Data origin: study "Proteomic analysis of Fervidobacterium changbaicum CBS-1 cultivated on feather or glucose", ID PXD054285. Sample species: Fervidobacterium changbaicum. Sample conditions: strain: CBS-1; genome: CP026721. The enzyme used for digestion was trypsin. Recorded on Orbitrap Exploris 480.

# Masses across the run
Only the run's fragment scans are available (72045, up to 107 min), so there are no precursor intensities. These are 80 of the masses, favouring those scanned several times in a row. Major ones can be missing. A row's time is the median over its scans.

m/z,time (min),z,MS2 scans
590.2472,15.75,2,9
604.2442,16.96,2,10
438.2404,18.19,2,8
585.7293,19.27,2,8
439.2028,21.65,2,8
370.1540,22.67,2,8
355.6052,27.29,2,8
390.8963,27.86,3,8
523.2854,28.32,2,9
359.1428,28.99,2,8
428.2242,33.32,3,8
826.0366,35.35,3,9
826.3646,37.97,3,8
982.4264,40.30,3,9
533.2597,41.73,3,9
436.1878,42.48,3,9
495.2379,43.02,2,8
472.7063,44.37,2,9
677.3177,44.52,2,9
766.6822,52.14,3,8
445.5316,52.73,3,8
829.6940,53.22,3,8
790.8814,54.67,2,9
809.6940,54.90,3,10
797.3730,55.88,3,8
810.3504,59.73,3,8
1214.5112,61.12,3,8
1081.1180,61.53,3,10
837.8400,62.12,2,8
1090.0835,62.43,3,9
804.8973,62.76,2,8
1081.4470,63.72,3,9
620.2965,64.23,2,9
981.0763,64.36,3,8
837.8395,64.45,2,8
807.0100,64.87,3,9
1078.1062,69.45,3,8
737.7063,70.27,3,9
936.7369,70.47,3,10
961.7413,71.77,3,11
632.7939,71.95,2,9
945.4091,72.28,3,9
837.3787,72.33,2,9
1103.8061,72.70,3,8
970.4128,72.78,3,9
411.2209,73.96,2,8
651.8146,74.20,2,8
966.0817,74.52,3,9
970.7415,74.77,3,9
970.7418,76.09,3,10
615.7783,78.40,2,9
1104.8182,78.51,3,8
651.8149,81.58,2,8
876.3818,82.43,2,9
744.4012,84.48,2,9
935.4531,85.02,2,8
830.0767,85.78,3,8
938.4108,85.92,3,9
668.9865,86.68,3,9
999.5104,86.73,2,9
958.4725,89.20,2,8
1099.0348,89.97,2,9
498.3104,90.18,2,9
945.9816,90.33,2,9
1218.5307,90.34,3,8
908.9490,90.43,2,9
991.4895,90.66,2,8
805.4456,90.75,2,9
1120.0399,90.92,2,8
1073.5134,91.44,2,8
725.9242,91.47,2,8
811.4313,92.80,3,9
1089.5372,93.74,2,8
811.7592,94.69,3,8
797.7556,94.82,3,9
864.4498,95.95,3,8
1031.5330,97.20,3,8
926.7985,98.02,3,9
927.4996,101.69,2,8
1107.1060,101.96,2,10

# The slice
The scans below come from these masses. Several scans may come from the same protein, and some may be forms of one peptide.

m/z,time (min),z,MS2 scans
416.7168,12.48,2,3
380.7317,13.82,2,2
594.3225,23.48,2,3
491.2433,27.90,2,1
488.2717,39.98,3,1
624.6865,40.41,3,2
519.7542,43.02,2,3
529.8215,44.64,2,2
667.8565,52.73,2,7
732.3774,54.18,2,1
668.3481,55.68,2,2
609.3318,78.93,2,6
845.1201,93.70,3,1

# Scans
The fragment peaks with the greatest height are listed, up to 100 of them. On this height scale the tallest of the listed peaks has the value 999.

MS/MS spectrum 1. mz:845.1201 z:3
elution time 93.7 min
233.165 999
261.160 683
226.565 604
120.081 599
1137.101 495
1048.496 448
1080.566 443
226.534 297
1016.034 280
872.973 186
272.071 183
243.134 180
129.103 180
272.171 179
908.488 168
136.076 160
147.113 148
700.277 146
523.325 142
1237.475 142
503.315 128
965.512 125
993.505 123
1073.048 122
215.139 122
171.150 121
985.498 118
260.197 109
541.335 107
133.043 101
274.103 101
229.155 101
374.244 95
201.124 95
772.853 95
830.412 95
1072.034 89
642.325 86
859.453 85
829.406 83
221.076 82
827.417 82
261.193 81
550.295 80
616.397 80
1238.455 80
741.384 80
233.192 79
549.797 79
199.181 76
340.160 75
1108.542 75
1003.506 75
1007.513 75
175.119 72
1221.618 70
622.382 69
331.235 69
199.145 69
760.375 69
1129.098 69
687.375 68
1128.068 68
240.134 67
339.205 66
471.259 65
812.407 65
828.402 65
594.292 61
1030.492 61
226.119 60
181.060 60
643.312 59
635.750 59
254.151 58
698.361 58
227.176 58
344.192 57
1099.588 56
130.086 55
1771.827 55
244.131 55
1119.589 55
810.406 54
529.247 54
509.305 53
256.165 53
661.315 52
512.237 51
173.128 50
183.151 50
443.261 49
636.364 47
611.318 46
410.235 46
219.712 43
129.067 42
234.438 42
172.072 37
Putative peptide: FIIETNAGNTVREGMGNIITAALK (high)
From: Peptide ABC transporter substrate-binding protein (CBS1_06675, A0ABX5QSF3)
Annotated peaks:
* 147.113 = y1
* 260.197 = y2
* 331.235 = y3
* 503.315 = y5
* 616.397 = y6
* 687.375 = y13++
* 872.973 = y17++
* 908.488 = y18++
* 965.512 = y19++
* 1080.566 = y21++
* 1137.101 = y22++
* 261.160 = b2
* 374.244 = b3
* 129.103 = y1-H2O
* 130.086 = y1-NH3
* 1072.034 = y21-NH3++
* 829.406 = b8-NH3
* 1007.513 = b19-NH3++
* 233.165 = a2
* 226.119 = int. TAA-H2O
* 244.131 = int. TAA
* 256.165 = int. AAL
* 120.081 = F immonium

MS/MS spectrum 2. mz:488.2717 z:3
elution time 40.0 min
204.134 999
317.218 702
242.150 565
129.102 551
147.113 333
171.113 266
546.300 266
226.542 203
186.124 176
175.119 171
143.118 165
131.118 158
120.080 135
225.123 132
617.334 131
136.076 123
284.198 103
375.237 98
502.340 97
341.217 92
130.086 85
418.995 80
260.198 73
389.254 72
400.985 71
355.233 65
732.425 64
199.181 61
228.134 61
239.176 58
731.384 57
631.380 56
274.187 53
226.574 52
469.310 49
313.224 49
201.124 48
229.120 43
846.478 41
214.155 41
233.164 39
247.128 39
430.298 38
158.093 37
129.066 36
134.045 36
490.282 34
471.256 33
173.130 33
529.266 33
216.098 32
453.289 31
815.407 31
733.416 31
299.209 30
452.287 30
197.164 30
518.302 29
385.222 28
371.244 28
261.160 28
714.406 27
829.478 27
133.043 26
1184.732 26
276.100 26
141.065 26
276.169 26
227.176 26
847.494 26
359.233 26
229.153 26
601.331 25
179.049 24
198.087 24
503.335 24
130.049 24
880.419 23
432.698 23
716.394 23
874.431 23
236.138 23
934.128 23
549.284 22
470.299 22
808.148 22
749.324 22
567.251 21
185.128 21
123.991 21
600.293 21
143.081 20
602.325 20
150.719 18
Putative peptide: KFIIETNAGNTVR (very high)
From: Peptide ABC transporter substrate-binding protein (CBS1_06675, A0ABX5QSF3)
Annotated peaks:
* 175.119 = y1
* 274.187 = y2
* 375.237 = y3
* 546.300 = y5
* 617.334 = y6
* 731.384 = y7
* 276.169 = b2
* 389.254 = b3
* 502.340 = b4
* 631.380 = b5
* 732.425 = b6
* 846.478 = b7
* 158.093 = y1-NH3
* 236.138 = y4-H2O++
* 529.266 = y5-NH3
* 815.407 = y8-NH3
* 371.244 = b3-H2O
* 186.124 = b3-H2O++
* 714.406 = b6-H2O
* 120.080 = F immonium

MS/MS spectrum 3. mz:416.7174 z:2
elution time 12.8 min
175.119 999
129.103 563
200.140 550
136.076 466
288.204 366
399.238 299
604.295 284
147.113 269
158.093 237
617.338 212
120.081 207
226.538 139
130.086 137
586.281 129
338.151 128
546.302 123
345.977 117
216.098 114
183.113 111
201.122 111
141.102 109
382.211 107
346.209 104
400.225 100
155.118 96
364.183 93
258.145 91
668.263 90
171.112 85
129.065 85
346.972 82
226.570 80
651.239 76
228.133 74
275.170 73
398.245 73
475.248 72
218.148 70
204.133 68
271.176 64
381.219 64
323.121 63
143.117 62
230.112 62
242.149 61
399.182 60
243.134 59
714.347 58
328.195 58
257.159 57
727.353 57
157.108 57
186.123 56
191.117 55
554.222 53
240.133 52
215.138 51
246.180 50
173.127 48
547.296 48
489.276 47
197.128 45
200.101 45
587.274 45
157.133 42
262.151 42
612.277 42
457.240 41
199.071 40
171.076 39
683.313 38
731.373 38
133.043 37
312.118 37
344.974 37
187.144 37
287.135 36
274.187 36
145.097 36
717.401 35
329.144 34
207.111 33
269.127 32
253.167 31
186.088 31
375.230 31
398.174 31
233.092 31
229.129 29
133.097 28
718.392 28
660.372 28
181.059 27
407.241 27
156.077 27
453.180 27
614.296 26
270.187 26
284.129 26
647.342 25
Relative to scan 2, the neutral mass is about 630.37 Da lighter. Shared peaks include scan 2's y1, y2, y3, y5, y6 and y7. Moved by the same mass: that scan's b7 to 216.098 (b2 here).
Putative peptide: TNAGNTVR (very high)
From: Peptide ABC transporter substrate-binding protein (CBS1_06675, A0ABX5QSF3)
Annotated peaks:
* 175.119 = y1
* 274.187 = y2
* 375.230 = y3
* 489.276 = y4
* 546.302 = y5
* 617.338 = y6
* 731.373 = y7
* 216.098 = b2
* 287.135 = b3
* 157.108 = y1-H2O
* 158.093 = y1-NH3
* 257.159 = y2-NH3
* 714.347 = y7-NH3
* 199.071 = b2-NH3
* 269.127 = b3-H2O

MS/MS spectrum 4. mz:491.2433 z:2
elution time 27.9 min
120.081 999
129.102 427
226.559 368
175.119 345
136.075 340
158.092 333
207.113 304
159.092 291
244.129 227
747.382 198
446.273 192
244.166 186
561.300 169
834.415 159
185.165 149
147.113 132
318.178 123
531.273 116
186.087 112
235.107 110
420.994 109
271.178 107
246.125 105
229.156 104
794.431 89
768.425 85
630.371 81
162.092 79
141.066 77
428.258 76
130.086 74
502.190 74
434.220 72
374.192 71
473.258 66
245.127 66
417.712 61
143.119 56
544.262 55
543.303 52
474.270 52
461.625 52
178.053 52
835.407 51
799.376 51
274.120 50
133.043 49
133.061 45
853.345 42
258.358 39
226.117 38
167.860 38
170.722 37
Putative peptide: FSWDKNGK (very high)
From: Peptide ABC transporter substrate-binding protein (CBS1_06675, A0ABX5QSF3)
Annotated peaks:
* 147.113 = y1
* 318.178 = y3
* 446.273 = y4
* 561.300 = y5
* 747.382 = y6
* 374.192 = y6++
* 834.415 = y7
* 417.712 = y7++
* 235.107 = b2
* 129.102 = y1-H2O
* 130.086 = y1-NH3
* 207.113 = a2
* 120.081 = F immonium
* 159.092 = W immonium

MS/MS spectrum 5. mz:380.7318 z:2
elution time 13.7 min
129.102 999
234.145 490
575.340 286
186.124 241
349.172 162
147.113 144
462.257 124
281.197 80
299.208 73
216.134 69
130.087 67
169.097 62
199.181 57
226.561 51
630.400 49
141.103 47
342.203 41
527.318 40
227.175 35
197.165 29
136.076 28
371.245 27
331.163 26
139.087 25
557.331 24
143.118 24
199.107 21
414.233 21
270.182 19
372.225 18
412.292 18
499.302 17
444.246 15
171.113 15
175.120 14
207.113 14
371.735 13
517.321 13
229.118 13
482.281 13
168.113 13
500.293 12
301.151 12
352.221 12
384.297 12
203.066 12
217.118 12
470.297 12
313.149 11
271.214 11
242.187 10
Putative peptide: GKLIDSK (very high)
From: Peptide ABC transporter substrate-binding protein (CBS1_06675, A0ABX5QSF3)
Annotated peaks:
* 147.113 = y1
* 234.145 = y2
* 349.172 = y3
* 462.257 = y4
* 575.340 = y5
* 352.221 = y6++
* 186.124 = b2
* 299.208 = b3
* 412.292 = b4
* 527.318 = b5
* 129.102 = y1-H2O
* 130.087 = y1-NH3
* 216.134 = y2-H2O
* 217.118 = y2-NH3
* 331.163 = y3-H2O
* 444.246 = y4-H2O
* 557.331 = y5-H2O
* 168.113 = b2-H2O
* 169.097 = b2-NH3
* 281.197 = b3-H2O
* 271.214 = a3
* 384.297 = a4
* 199.181 = int. LI-CO
* 203.066 = int. DS
* 227.175 = int. LI
* 229.118 = int. ID
* 242.187 = int. KL
* 342.203 = int. LID
* 470.297 = int. KLID

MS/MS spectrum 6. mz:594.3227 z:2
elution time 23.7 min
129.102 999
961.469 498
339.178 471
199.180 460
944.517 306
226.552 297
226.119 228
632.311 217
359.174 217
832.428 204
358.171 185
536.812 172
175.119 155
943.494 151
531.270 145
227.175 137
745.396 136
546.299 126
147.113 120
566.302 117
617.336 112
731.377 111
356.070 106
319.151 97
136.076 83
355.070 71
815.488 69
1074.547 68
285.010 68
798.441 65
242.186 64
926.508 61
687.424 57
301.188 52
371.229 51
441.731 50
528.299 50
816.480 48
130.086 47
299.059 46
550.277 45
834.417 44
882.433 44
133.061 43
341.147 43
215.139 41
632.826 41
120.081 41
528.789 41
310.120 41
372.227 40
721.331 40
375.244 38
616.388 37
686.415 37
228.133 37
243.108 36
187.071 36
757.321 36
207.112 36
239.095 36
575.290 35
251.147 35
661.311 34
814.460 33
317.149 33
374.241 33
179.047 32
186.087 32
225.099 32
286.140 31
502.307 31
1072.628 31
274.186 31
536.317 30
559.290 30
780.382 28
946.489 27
Compared with scan 2, this peptide measures about 275.16 Da lighter. Recurring here: that scan's y1, y2, y5, y6 and y7. Moved by the same mass: scan 2's b4 to 227.175 (b2 here).
Putative peptide: IIETNAGNTVR (very high)
From: Peptide ABC transporter substrate-binding protein (CBS1_06675, A0ABX5QSF3)
Annotated peaks:
* 175.119 = y1
* 274.186 = y2
* 546.299 = y5
* 617.336 = y6
* 731.377 = y7
* 832.428 = y8
* 961.469 = y9
* 1074.547 = y10
* 227.175 = b2
* 199.180 = a2
* 243.108 = int. NAG

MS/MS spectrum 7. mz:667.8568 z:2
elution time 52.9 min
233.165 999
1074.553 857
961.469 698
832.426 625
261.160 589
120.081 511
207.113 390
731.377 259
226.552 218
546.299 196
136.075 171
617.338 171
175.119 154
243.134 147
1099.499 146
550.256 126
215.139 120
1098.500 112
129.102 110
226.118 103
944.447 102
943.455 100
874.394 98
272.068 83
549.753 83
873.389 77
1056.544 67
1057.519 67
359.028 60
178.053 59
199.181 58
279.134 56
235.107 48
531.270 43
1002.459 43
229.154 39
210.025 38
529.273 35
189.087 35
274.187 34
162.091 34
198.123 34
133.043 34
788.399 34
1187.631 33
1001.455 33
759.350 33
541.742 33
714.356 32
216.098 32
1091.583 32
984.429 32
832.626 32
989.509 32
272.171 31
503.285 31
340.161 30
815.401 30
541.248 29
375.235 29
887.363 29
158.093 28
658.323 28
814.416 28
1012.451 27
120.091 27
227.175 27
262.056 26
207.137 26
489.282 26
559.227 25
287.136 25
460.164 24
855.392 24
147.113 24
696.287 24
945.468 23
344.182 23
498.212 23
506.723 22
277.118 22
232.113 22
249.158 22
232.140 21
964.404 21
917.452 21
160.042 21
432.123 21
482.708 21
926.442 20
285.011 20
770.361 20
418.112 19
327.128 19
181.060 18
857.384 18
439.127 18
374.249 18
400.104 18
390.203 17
Compared with scan 2, this peptide measures about 128.09 Da lighter. Shared peaks include scan 2's y1, y2, y3, y5, y6 and y7. Shifted by that mass: that scan's b3 to 261.160 (b2 here), b5 to 503.285 (b4 here).
Putative peptide: FIIETNAGNTVR (very high)
From: Peptide ABC transporter substrate-binding protein (CBS1_06675, A0ABX5QSF3)
Annotated peaks:
* 175.119 = y1
* 274.187 = y2
* 375.235 = y3
* 489.282 = y4
* 546.299 = y5
* 617.338 = y6
* 731.377 = y7
* 832.426 = y8
* 961.469 = y9
* 1074.553 = y10
* 1187.631 = y11
* 261.160 = b2
* 503.285 = b4
* 158.093 = y1-NH3
* 529.273 = y5-NH3
* 714.356 = y7-NH3
* 814.416 = y8-H2O
* 815.401 = y8-NH3
* 944.447 = y9-NH3
* 1056.544 = y10-H2O
* 1057.519 = y10-NH3
* 943.455 = b9-NH3
* 233.165 = a2
* 199.181 = int. II-CO
* 215.139 = int. IE-CO
* 216.098 = int. TN
* 227.175 = int. II
* 243.134 = int. IE
* 287.136 = int. TNA
* 344.182 = int. IET
* 120.081 = F immonium

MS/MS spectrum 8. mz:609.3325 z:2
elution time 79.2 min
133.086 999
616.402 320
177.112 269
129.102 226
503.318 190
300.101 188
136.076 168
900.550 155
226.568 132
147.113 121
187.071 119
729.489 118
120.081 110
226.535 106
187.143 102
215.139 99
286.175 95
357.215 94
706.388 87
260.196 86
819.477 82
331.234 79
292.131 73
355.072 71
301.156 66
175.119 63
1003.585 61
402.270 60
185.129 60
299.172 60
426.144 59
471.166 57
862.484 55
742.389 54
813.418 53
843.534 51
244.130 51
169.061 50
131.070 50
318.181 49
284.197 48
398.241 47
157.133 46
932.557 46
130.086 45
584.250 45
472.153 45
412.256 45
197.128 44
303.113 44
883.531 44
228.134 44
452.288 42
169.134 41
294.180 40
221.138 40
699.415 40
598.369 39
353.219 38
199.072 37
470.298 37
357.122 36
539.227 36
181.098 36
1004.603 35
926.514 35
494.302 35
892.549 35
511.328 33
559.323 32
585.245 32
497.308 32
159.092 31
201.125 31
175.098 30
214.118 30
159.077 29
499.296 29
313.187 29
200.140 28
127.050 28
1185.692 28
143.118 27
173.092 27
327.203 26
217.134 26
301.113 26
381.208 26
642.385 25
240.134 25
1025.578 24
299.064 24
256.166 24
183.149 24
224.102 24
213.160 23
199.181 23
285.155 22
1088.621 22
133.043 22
Against scan 1, the neutral mass is about 1315.69 Da lighter. Shared peaks include that scan's y1, y2, y3, y5 and y6.
Putative peptide: EGMGNIITAALK (very high)
From: Peptide ABC transporter substrate-binding protein (CBS1_06675, A0ABX5QSF3)
Annotated peaks:
* 147.113 = y1
* 260.196 = y2
* 331.234 = y3
* 402.270 = y4
* 503.318 = y5
* 616.402 = y6
* 729.489 = y7
* 843.534 = y8
* 900.550 = y9
* 1088.621 = y11
* 187.071 = b2
* 129.102 = y1-H2O
* 130.086 = y1-NH3
* 883.531 = y9-NH3
* 169.061 = b2-H2O
* 300.101 = b3-H2O
* 357.122 = b4-H2O
* 471.166 = b5-H2O
* 472.153 = b5-NH3
* 584.250 = b6-H2O
* 159.077 = a2
* 244.130 = int. TAA
* 256.166 = int. AAL
* 285.155 = int. GNI
* 286.175 = int. ITA
* 303.113 = int. MGN
* 357.215 = int. ITAA
* 398.241 = int. GNII

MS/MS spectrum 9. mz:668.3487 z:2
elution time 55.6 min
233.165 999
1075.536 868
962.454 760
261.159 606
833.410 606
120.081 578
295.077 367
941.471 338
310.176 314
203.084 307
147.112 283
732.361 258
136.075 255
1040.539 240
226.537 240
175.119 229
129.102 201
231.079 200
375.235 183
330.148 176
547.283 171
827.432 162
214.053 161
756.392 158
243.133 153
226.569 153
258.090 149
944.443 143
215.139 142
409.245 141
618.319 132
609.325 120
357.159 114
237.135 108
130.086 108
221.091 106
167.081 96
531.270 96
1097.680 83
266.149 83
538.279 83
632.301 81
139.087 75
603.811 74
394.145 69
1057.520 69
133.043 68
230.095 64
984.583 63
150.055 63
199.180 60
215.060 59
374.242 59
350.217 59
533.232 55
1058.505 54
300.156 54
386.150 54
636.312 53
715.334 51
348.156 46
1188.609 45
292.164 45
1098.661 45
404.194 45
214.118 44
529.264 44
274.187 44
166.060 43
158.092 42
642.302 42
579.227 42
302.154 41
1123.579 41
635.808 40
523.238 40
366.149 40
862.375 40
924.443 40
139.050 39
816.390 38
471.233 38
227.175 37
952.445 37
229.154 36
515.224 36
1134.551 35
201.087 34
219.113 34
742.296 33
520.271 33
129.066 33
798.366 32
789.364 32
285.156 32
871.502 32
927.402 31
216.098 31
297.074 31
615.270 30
Relative to scan 7, the neutral mass is about 0.98 Da heavier. Recurring here: that scan's b2, y1, y2 and y3. Moved by the same mass: that scan's y5 to 547.283, y6 to 618.319, y7 to 732.361, y8 to 833.410, y9 to 962.454.
Putative peptide: FIIETNAGN(+0.98)TVR (very high)
From: Peptide ABC transporter substrate-binding protein (CBS1_06675, A0ABX5QSF3)
Annotated peaks:
* 175.119 = y1
* 274.187 = y2
* 375.235 = y3
* 547.283 = y5
* 618.319 = y6
* 732.361 = y7
* 833.410 = y8
* 962.454 = y9
* 1075.536 = y10
* 261.159 = b2
* 374.242 = b3
* 158.092 = y1-NH3
* 715.334 = y7-NH3
* 816.390 = y8-NH3
* 1057.520 = y10-H2O
* 1058.505 = y10-NH3
* 944.443 = b9-NH3
* 233.165 = a2
* 129.066 = int. AG
* 199.180 = int. II-CO
* 215.139 = int. IE-CO
* 216.098 = int. TN
* 227.175 = int. II
* 243.133 = int. IE
* 120.081 = F immonium

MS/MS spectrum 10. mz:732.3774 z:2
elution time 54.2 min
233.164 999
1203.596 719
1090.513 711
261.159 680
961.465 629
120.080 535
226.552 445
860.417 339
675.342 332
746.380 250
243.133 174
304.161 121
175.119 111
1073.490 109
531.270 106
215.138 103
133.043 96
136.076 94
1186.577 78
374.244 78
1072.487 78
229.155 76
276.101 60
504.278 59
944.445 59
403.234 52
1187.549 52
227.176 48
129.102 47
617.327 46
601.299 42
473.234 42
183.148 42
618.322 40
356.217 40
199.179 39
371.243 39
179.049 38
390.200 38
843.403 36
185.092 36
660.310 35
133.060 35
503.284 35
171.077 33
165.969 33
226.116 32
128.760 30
Compared with scan 7, the neutral mass is about 129.04 Da heavier. Recurring here: that scan's b2 and b4. Moved by the same mass: scan 7's y1 to 304.161 (y2 here), y2 to 403.234 (y3 here), y3 to 504.278 (y4 here), y4 to 618.322 (y5 here), y5 to 675.342 (y6 here).
Putative peptide: FIIETNAGNTVRE (very high)
From: Peptide ABC transporter substrate-binding protein (CBS1_06675, A0ABX5QSF3)
Annotated peaks:
* 304.161 = y2
* 403.234 = y3
* 504.278 = y4
* 618.322 = y5
* 675.342 = y6
* 746.380 = y7
* 860.417 = y8
* 961.465 = y9
* 1090.513 = y10
* 1203.596 = y11
* 261.159 = b2
* 374.244 = b3
* 503.284 = b4
* 601.299 = y5-NH3
* 843.403 = y8-NH3
* 944.445 = y9-NH3
* 1073.490 = y10-NH3
* 1186.577 = y11-NH3
* 233.164 = a2
* 199.179 = int. II-CO
* 215.138 = int. IE-CO
* 227.176 = int. II
* 243.133 = int. IE
* 356.217 = int. IIE
* 120.080 = F immonium

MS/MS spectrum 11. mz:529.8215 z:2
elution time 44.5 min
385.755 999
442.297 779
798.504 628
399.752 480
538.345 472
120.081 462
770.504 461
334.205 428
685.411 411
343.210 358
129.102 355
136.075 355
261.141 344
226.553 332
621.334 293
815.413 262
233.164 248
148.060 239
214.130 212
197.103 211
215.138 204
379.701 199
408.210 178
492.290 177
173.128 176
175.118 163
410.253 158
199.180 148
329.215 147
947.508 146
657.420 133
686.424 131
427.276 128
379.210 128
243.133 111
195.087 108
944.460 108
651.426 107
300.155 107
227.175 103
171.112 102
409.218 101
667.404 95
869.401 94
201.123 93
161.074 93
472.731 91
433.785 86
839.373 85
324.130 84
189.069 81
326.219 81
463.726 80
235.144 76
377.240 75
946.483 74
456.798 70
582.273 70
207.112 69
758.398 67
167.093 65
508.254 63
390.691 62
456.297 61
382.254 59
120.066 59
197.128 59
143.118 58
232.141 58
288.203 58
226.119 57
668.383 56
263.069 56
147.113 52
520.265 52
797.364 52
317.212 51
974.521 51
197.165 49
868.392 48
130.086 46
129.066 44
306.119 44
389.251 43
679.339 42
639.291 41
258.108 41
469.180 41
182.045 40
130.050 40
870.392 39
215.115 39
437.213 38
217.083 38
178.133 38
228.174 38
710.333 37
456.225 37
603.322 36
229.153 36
Putative peptide: GRPVKFIIE (very high)
From: Peptide ABC transporter substrate-binding protein (CBS1_06675, A0ABX5QSF3)
Annotated peaks:
* 148.060 = y1
* 261.141 = y2
* 214.130 = b2
* 410.253 = b4
* 538.345 = b5
* 685.411 = b6
* 343.210 = b6++
* 798.504 = b7
* 399.752 = b7++
* 456.297 = b8++
* 130.050 = y1-H2O
* 243.133 = y2-H2O
* 197.103 = b2-NH3
* 667.404 = b6-H2O
* 668.383 = b6-NH3
* 334.205 = b6-H2O++
* 382.254 = a4
* 657.420 = a6
* 770.504 = a7
* 389.251 = int. KFI
* 120.081 = F immonium
* 456.798 = b8++ 13C

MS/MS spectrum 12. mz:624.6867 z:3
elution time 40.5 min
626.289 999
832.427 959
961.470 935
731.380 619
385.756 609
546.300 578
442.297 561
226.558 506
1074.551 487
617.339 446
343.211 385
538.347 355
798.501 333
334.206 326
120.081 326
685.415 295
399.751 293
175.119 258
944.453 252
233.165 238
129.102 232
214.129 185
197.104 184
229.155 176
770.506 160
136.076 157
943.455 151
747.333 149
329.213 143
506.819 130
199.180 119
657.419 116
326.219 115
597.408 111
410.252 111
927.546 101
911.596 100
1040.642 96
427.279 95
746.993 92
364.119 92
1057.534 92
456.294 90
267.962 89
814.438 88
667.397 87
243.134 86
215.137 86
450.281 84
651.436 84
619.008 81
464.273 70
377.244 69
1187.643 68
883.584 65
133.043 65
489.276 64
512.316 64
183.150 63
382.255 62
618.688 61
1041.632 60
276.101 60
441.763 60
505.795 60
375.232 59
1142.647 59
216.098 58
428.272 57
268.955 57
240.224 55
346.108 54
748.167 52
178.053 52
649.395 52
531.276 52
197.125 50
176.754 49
Compared with scan 2, this peptide measures about 409.24 Da heavier. The peaks in common include that scan's y1, y3, y5, y6 and y7. Shifted by that mass: that scan's b2 to 685.415 (b6 here), b3 to 798.501 (b7 here), b4 to 911.596 (b8 here).
Putative peptide: GRPVKFIIETNAGNTVR (very high)
From: Peptide ABC transporter substrate-binding protein (CBS1_06675, A0ABX5QSF3)
Annotated peaks:
* 175.119 = y1
* 375.232 = y3
* 489.276 = y4
* 546.300 = y5
* 617.339 = y6
* 731.380 = y7
* 832.427 = y8
* 961.470 = y9
* 1074.551 = y10
* 1187.643 = y11
* 214.129 = b2
* 410.252 = b4
* 538.347 = b5
* 685.415 = b6
* 343.211 = b6++
* 798.501 = b7
* 399.751 = b7++
* 911.596 = b8
* 456.294 = b8++
* 943.455 = y9-H2O
* 944.453 = y9-NH3
* 1057.534 = y10-NH3
* 197.104 = b2-NH3
* 667.397 = b6-H2O
* 334.206 = b6-H2O++
* 382.255 = a4
* 657.419 = a6
* 770.506 = a7
* 883.584 = a8
* 618.688 = precursor-H2O+++
* 619.008 = precursor-NH3+++
* 215.137 = int. IE-CO
* 216.098 = int. TN
* 243.134 = int. IE
* 120.081 = F immonium

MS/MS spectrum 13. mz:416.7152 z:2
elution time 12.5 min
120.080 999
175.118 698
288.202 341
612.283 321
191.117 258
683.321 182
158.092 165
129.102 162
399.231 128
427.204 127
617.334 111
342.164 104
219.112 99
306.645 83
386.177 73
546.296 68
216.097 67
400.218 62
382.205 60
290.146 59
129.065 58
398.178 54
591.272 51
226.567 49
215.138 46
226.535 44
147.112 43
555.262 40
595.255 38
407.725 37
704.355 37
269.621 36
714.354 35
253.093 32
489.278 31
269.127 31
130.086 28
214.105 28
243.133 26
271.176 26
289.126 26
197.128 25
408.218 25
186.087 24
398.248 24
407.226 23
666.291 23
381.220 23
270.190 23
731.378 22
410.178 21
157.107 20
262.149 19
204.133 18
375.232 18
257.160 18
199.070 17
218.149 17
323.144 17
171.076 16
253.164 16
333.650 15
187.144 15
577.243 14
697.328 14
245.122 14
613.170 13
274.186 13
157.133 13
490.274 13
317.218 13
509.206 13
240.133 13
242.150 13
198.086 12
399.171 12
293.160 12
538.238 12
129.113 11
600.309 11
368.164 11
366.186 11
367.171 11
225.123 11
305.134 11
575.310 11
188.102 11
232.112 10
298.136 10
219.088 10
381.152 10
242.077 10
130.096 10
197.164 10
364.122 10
Same precursor as scan 3 and at about the same time. The peaks in common include that scan's b2, y1, y2, y3, y4, y5, y6 and y7.
Putative peptide: TNAGNTVR (very high)
From: Peptide ABC transporter substrate-binding protein (CBS1_06675, A0ABX5QSF3)
Annotated peaks:
* 175.118 = y1
* 274.186 = y2
* 375.232 = y3
* 489.278 = y4
* 546.296 = y5
* 617.334 = y6
* 731.378 = y7
* 366.186 = y7++
* 216.097 = b2
* 157.107 = y1-H2O
* 158.092 = y1-NH3
* 257.160 = y2-NH3
* 600.309 = y6-NH3
* 714.354 = y7-NH3
* 198.086 = b2-H2O
* 199.070 = b2-NH3
* 269.127 = b3-H2O
* 188.102 = a2
* 129.113 = R immonium

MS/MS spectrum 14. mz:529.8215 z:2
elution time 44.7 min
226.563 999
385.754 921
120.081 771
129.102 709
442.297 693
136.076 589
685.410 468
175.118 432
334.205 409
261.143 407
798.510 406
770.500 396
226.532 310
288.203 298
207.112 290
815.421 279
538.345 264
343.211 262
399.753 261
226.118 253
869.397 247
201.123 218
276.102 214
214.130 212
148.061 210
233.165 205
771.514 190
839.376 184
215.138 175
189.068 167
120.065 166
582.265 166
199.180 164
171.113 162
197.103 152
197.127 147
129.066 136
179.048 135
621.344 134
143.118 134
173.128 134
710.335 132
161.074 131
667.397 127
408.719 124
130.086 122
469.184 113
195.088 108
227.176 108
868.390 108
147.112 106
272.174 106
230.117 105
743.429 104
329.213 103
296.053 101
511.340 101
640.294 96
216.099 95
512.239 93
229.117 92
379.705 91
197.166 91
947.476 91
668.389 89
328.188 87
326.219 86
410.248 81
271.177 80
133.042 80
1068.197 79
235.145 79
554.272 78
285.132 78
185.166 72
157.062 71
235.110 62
The same precursor as scan 11 and at about the same time. Recurring here: scan 11's b2, b4, b5, b6, b6++, b7++, y1 and y2.
Putative peptide: GRPVKFIIE (very high)
From: Peptide ABC transporter substrate-binding protein (CBS1_06675, A0ABX5QSF3)
Annotated peaks:
* 148.061 = y1
* 261.143 = y2
* 214.130 = b2
* 410.248 = b4
* 538.345 = b5
* 685.410 = b6
* 343.211 = b6++
* 399.753 = b7++
* 197.103 = b2-NH3
* 668.389 = b6-NH3
* 334.205 = b6-H2O++
* 120.081 = F immonium

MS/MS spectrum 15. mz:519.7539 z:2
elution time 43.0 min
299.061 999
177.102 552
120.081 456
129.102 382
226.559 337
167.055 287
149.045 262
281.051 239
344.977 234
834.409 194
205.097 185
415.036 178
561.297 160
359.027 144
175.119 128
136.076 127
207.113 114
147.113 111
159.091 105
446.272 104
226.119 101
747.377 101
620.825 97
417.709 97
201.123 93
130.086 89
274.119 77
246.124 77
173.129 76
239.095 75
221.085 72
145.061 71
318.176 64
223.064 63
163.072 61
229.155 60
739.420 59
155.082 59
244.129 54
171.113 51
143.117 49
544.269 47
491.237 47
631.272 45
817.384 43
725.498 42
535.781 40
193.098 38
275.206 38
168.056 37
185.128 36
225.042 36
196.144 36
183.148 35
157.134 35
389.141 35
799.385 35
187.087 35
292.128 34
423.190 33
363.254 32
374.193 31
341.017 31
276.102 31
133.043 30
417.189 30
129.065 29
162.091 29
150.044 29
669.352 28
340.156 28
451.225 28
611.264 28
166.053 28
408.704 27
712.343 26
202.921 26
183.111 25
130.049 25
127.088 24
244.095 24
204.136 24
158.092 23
Compared with scan 4, this peptide measures about 57.02 Da heavier. Shared peaks include scan 4's y1, y3, y4, y5, y6, y6++, y7 and y7++. Shifted by that mass: that scan's b2 to 292.128 (b3 here).
Putative peptide: GFSWDKNGK (very high)
From: Peptide ABC transporter substrate-binding protein (CBS1_06675, A0ABX5QSF3)
Annotated peaks:
* 147.113 = y1
* 204.136 = y2
* 318.176 = y3
* 446.272 = y4
* 561.297 = y5
* 747.377 = y6
* 374.193 = y6++
* 834.409 = y7
* 417.709 = y7++
* 491.237 = y8++
* 205.097 = b2
* 292.128 = b3
* 129.102 = y1-H2O
* 130.086 = y1-NH3
* 544.269 = y5-NH3
* 817.384 = y7-NH3
* 408.704 = y7-H2O++
* 187.087 = b2-H2O
* 274.119 = b3-H2O
* 177.102 = a2
* 120.081 = F immonium
* 159.091 = W immonium

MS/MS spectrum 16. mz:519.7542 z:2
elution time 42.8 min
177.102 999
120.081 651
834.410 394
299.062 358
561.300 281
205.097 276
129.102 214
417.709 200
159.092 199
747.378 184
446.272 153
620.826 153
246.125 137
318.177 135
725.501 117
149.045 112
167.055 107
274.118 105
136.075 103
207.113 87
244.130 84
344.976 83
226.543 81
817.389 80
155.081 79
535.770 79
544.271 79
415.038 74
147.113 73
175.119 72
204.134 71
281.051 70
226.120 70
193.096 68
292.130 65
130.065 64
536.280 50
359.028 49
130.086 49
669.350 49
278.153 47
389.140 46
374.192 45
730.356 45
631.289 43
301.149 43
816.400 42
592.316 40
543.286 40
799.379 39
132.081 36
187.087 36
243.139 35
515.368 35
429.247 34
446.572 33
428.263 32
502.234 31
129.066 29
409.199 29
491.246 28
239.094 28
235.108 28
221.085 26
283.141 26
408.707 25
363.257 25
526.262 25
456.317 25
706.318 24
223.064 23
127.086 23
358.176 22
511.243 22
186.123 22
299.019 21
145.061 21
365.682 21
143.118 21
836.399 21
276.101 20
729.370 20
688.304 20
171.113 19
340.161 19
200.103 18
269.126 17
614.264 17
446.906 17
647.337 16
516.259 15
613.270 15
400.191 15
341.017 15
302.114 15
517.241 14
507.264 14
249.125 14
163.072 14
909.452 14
Same precursor as scan 15 and at about the same time. Shared peaks include scan 15's y3, y4, y5, y6, y6++, y7, y7++ and y8++.
Putative peptide: GFSWDKNGK (very high)
From: Peptide ABC transporter substrate-binding protein (CBS1_06675, A0ABX5QSF3)
Annotated peaks:
* 147.113 = y1
* 204.134 = y2
* 318.177 = y3
* 446.272 = y4
* 561.300 = y5
* 747.378 = y6
* 374.192 = y6++
* 834.410 = y7
* 417.709 = y7++
* 491.246 = y8++
* 205.097 = b2
* 292.130 = b3
* 129.102 = y1-H2O
* 130.086 = y1-NH3
* 186.123 = y2-H2O
* 301.149 = y3-NH3
* 428.263 = y4-H2O
* 429.247 = y4-NH3
* 543.286 = y5-H2O
* 544.271 = y5-NH3
* 729.370 = y6-H2O
* 730.356 = y6-NH3
* 365.682 = y6-NH3++
* 816.400 = y7-H2O
* 817.389 = y7-NH3
* 408.707 = y7-H2O++
* 409.199 = y7-NH3++
* 187.087 = b2-H2O
* 274.118 = b3-H2O
* 177.102 = a2
* 511.243 = precursor-NH3++
* 207.113 = int. FS-CO
* 235.108 = int. FS
* 244.130 = int. DK
* 302.114 = int. WD
* 517.241 = int. SWDK
* 120.081 = F immonium
* 159.092 = W immonium

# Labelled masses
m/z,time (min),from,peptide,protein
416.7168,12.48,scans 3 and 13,TNAGNTVR,Peptide ABC transporter substrate-binding protein (A0ABX5QSF3)
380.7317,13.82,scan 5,GKLIDSK,Peptide ABC transporter substrate-binding protein (A0ABX5QSF3)
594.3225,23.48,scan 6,IIETNAGNTVR,Peptide ABC transporter substrate-binding protein (A0ABX5QSF3)
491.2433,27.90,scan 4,FSWDKNGK,Peptide ABC transporter substrate-binding protein (A0ABX5QSF3)
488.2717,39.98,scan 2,KFIIETNAGNTVR,Peptide ABC transporter substrate-binding protein (A0ABX5QSF3)
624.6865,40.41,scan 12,GRPVKFIIETNAGNTVR,Peptide ABC transporter substrate-binding protein (A0ABX5QSF3)
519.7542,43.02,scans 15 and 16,GFSWDKNGK,Peptide ABC transporter substrate-binding protein (A0ABX5QSF3)
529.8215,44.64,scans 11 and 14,GRPVKFIIE,Peptide ABC transporter substrate-binding protein (A0ABX5QSF3)
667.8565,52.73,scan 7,FIIETNAGNTVR,Peptide ABC transporter substrate-binding protein (A0ABX5QSF3)
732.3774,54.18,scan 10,FIIETNAGNTVRE,Peptide ABC transporter substrate-binding protein (A0ABX5QSF3)
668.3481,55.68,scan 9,FIIETNAGN(+0.98)TVR,Peptide ABC transporter substrate-binding protein (A0ABX5QSF3)
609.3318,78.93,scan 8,EGMGNIITAALK,Peptide ABC transporter substrate-binding protein (A0ABX5QSF3)
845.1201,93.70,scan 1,FIIETNAGNTVREGMGNIITAALK,Peptide ABC transporter substrate-binding protein (A0ABX5QSF3)

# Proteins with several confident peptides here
- Scans 1, 2, 3, 4, 5, 6, 7, 8, 9, 10, 11, 12, 13, 14, 15 and 16: 12 peptides of Peptide ABC transporter substrate-binding protein (CBS1_06675, A0ABX5QSF3). These scans cover residues 390-432 of its 582 residues.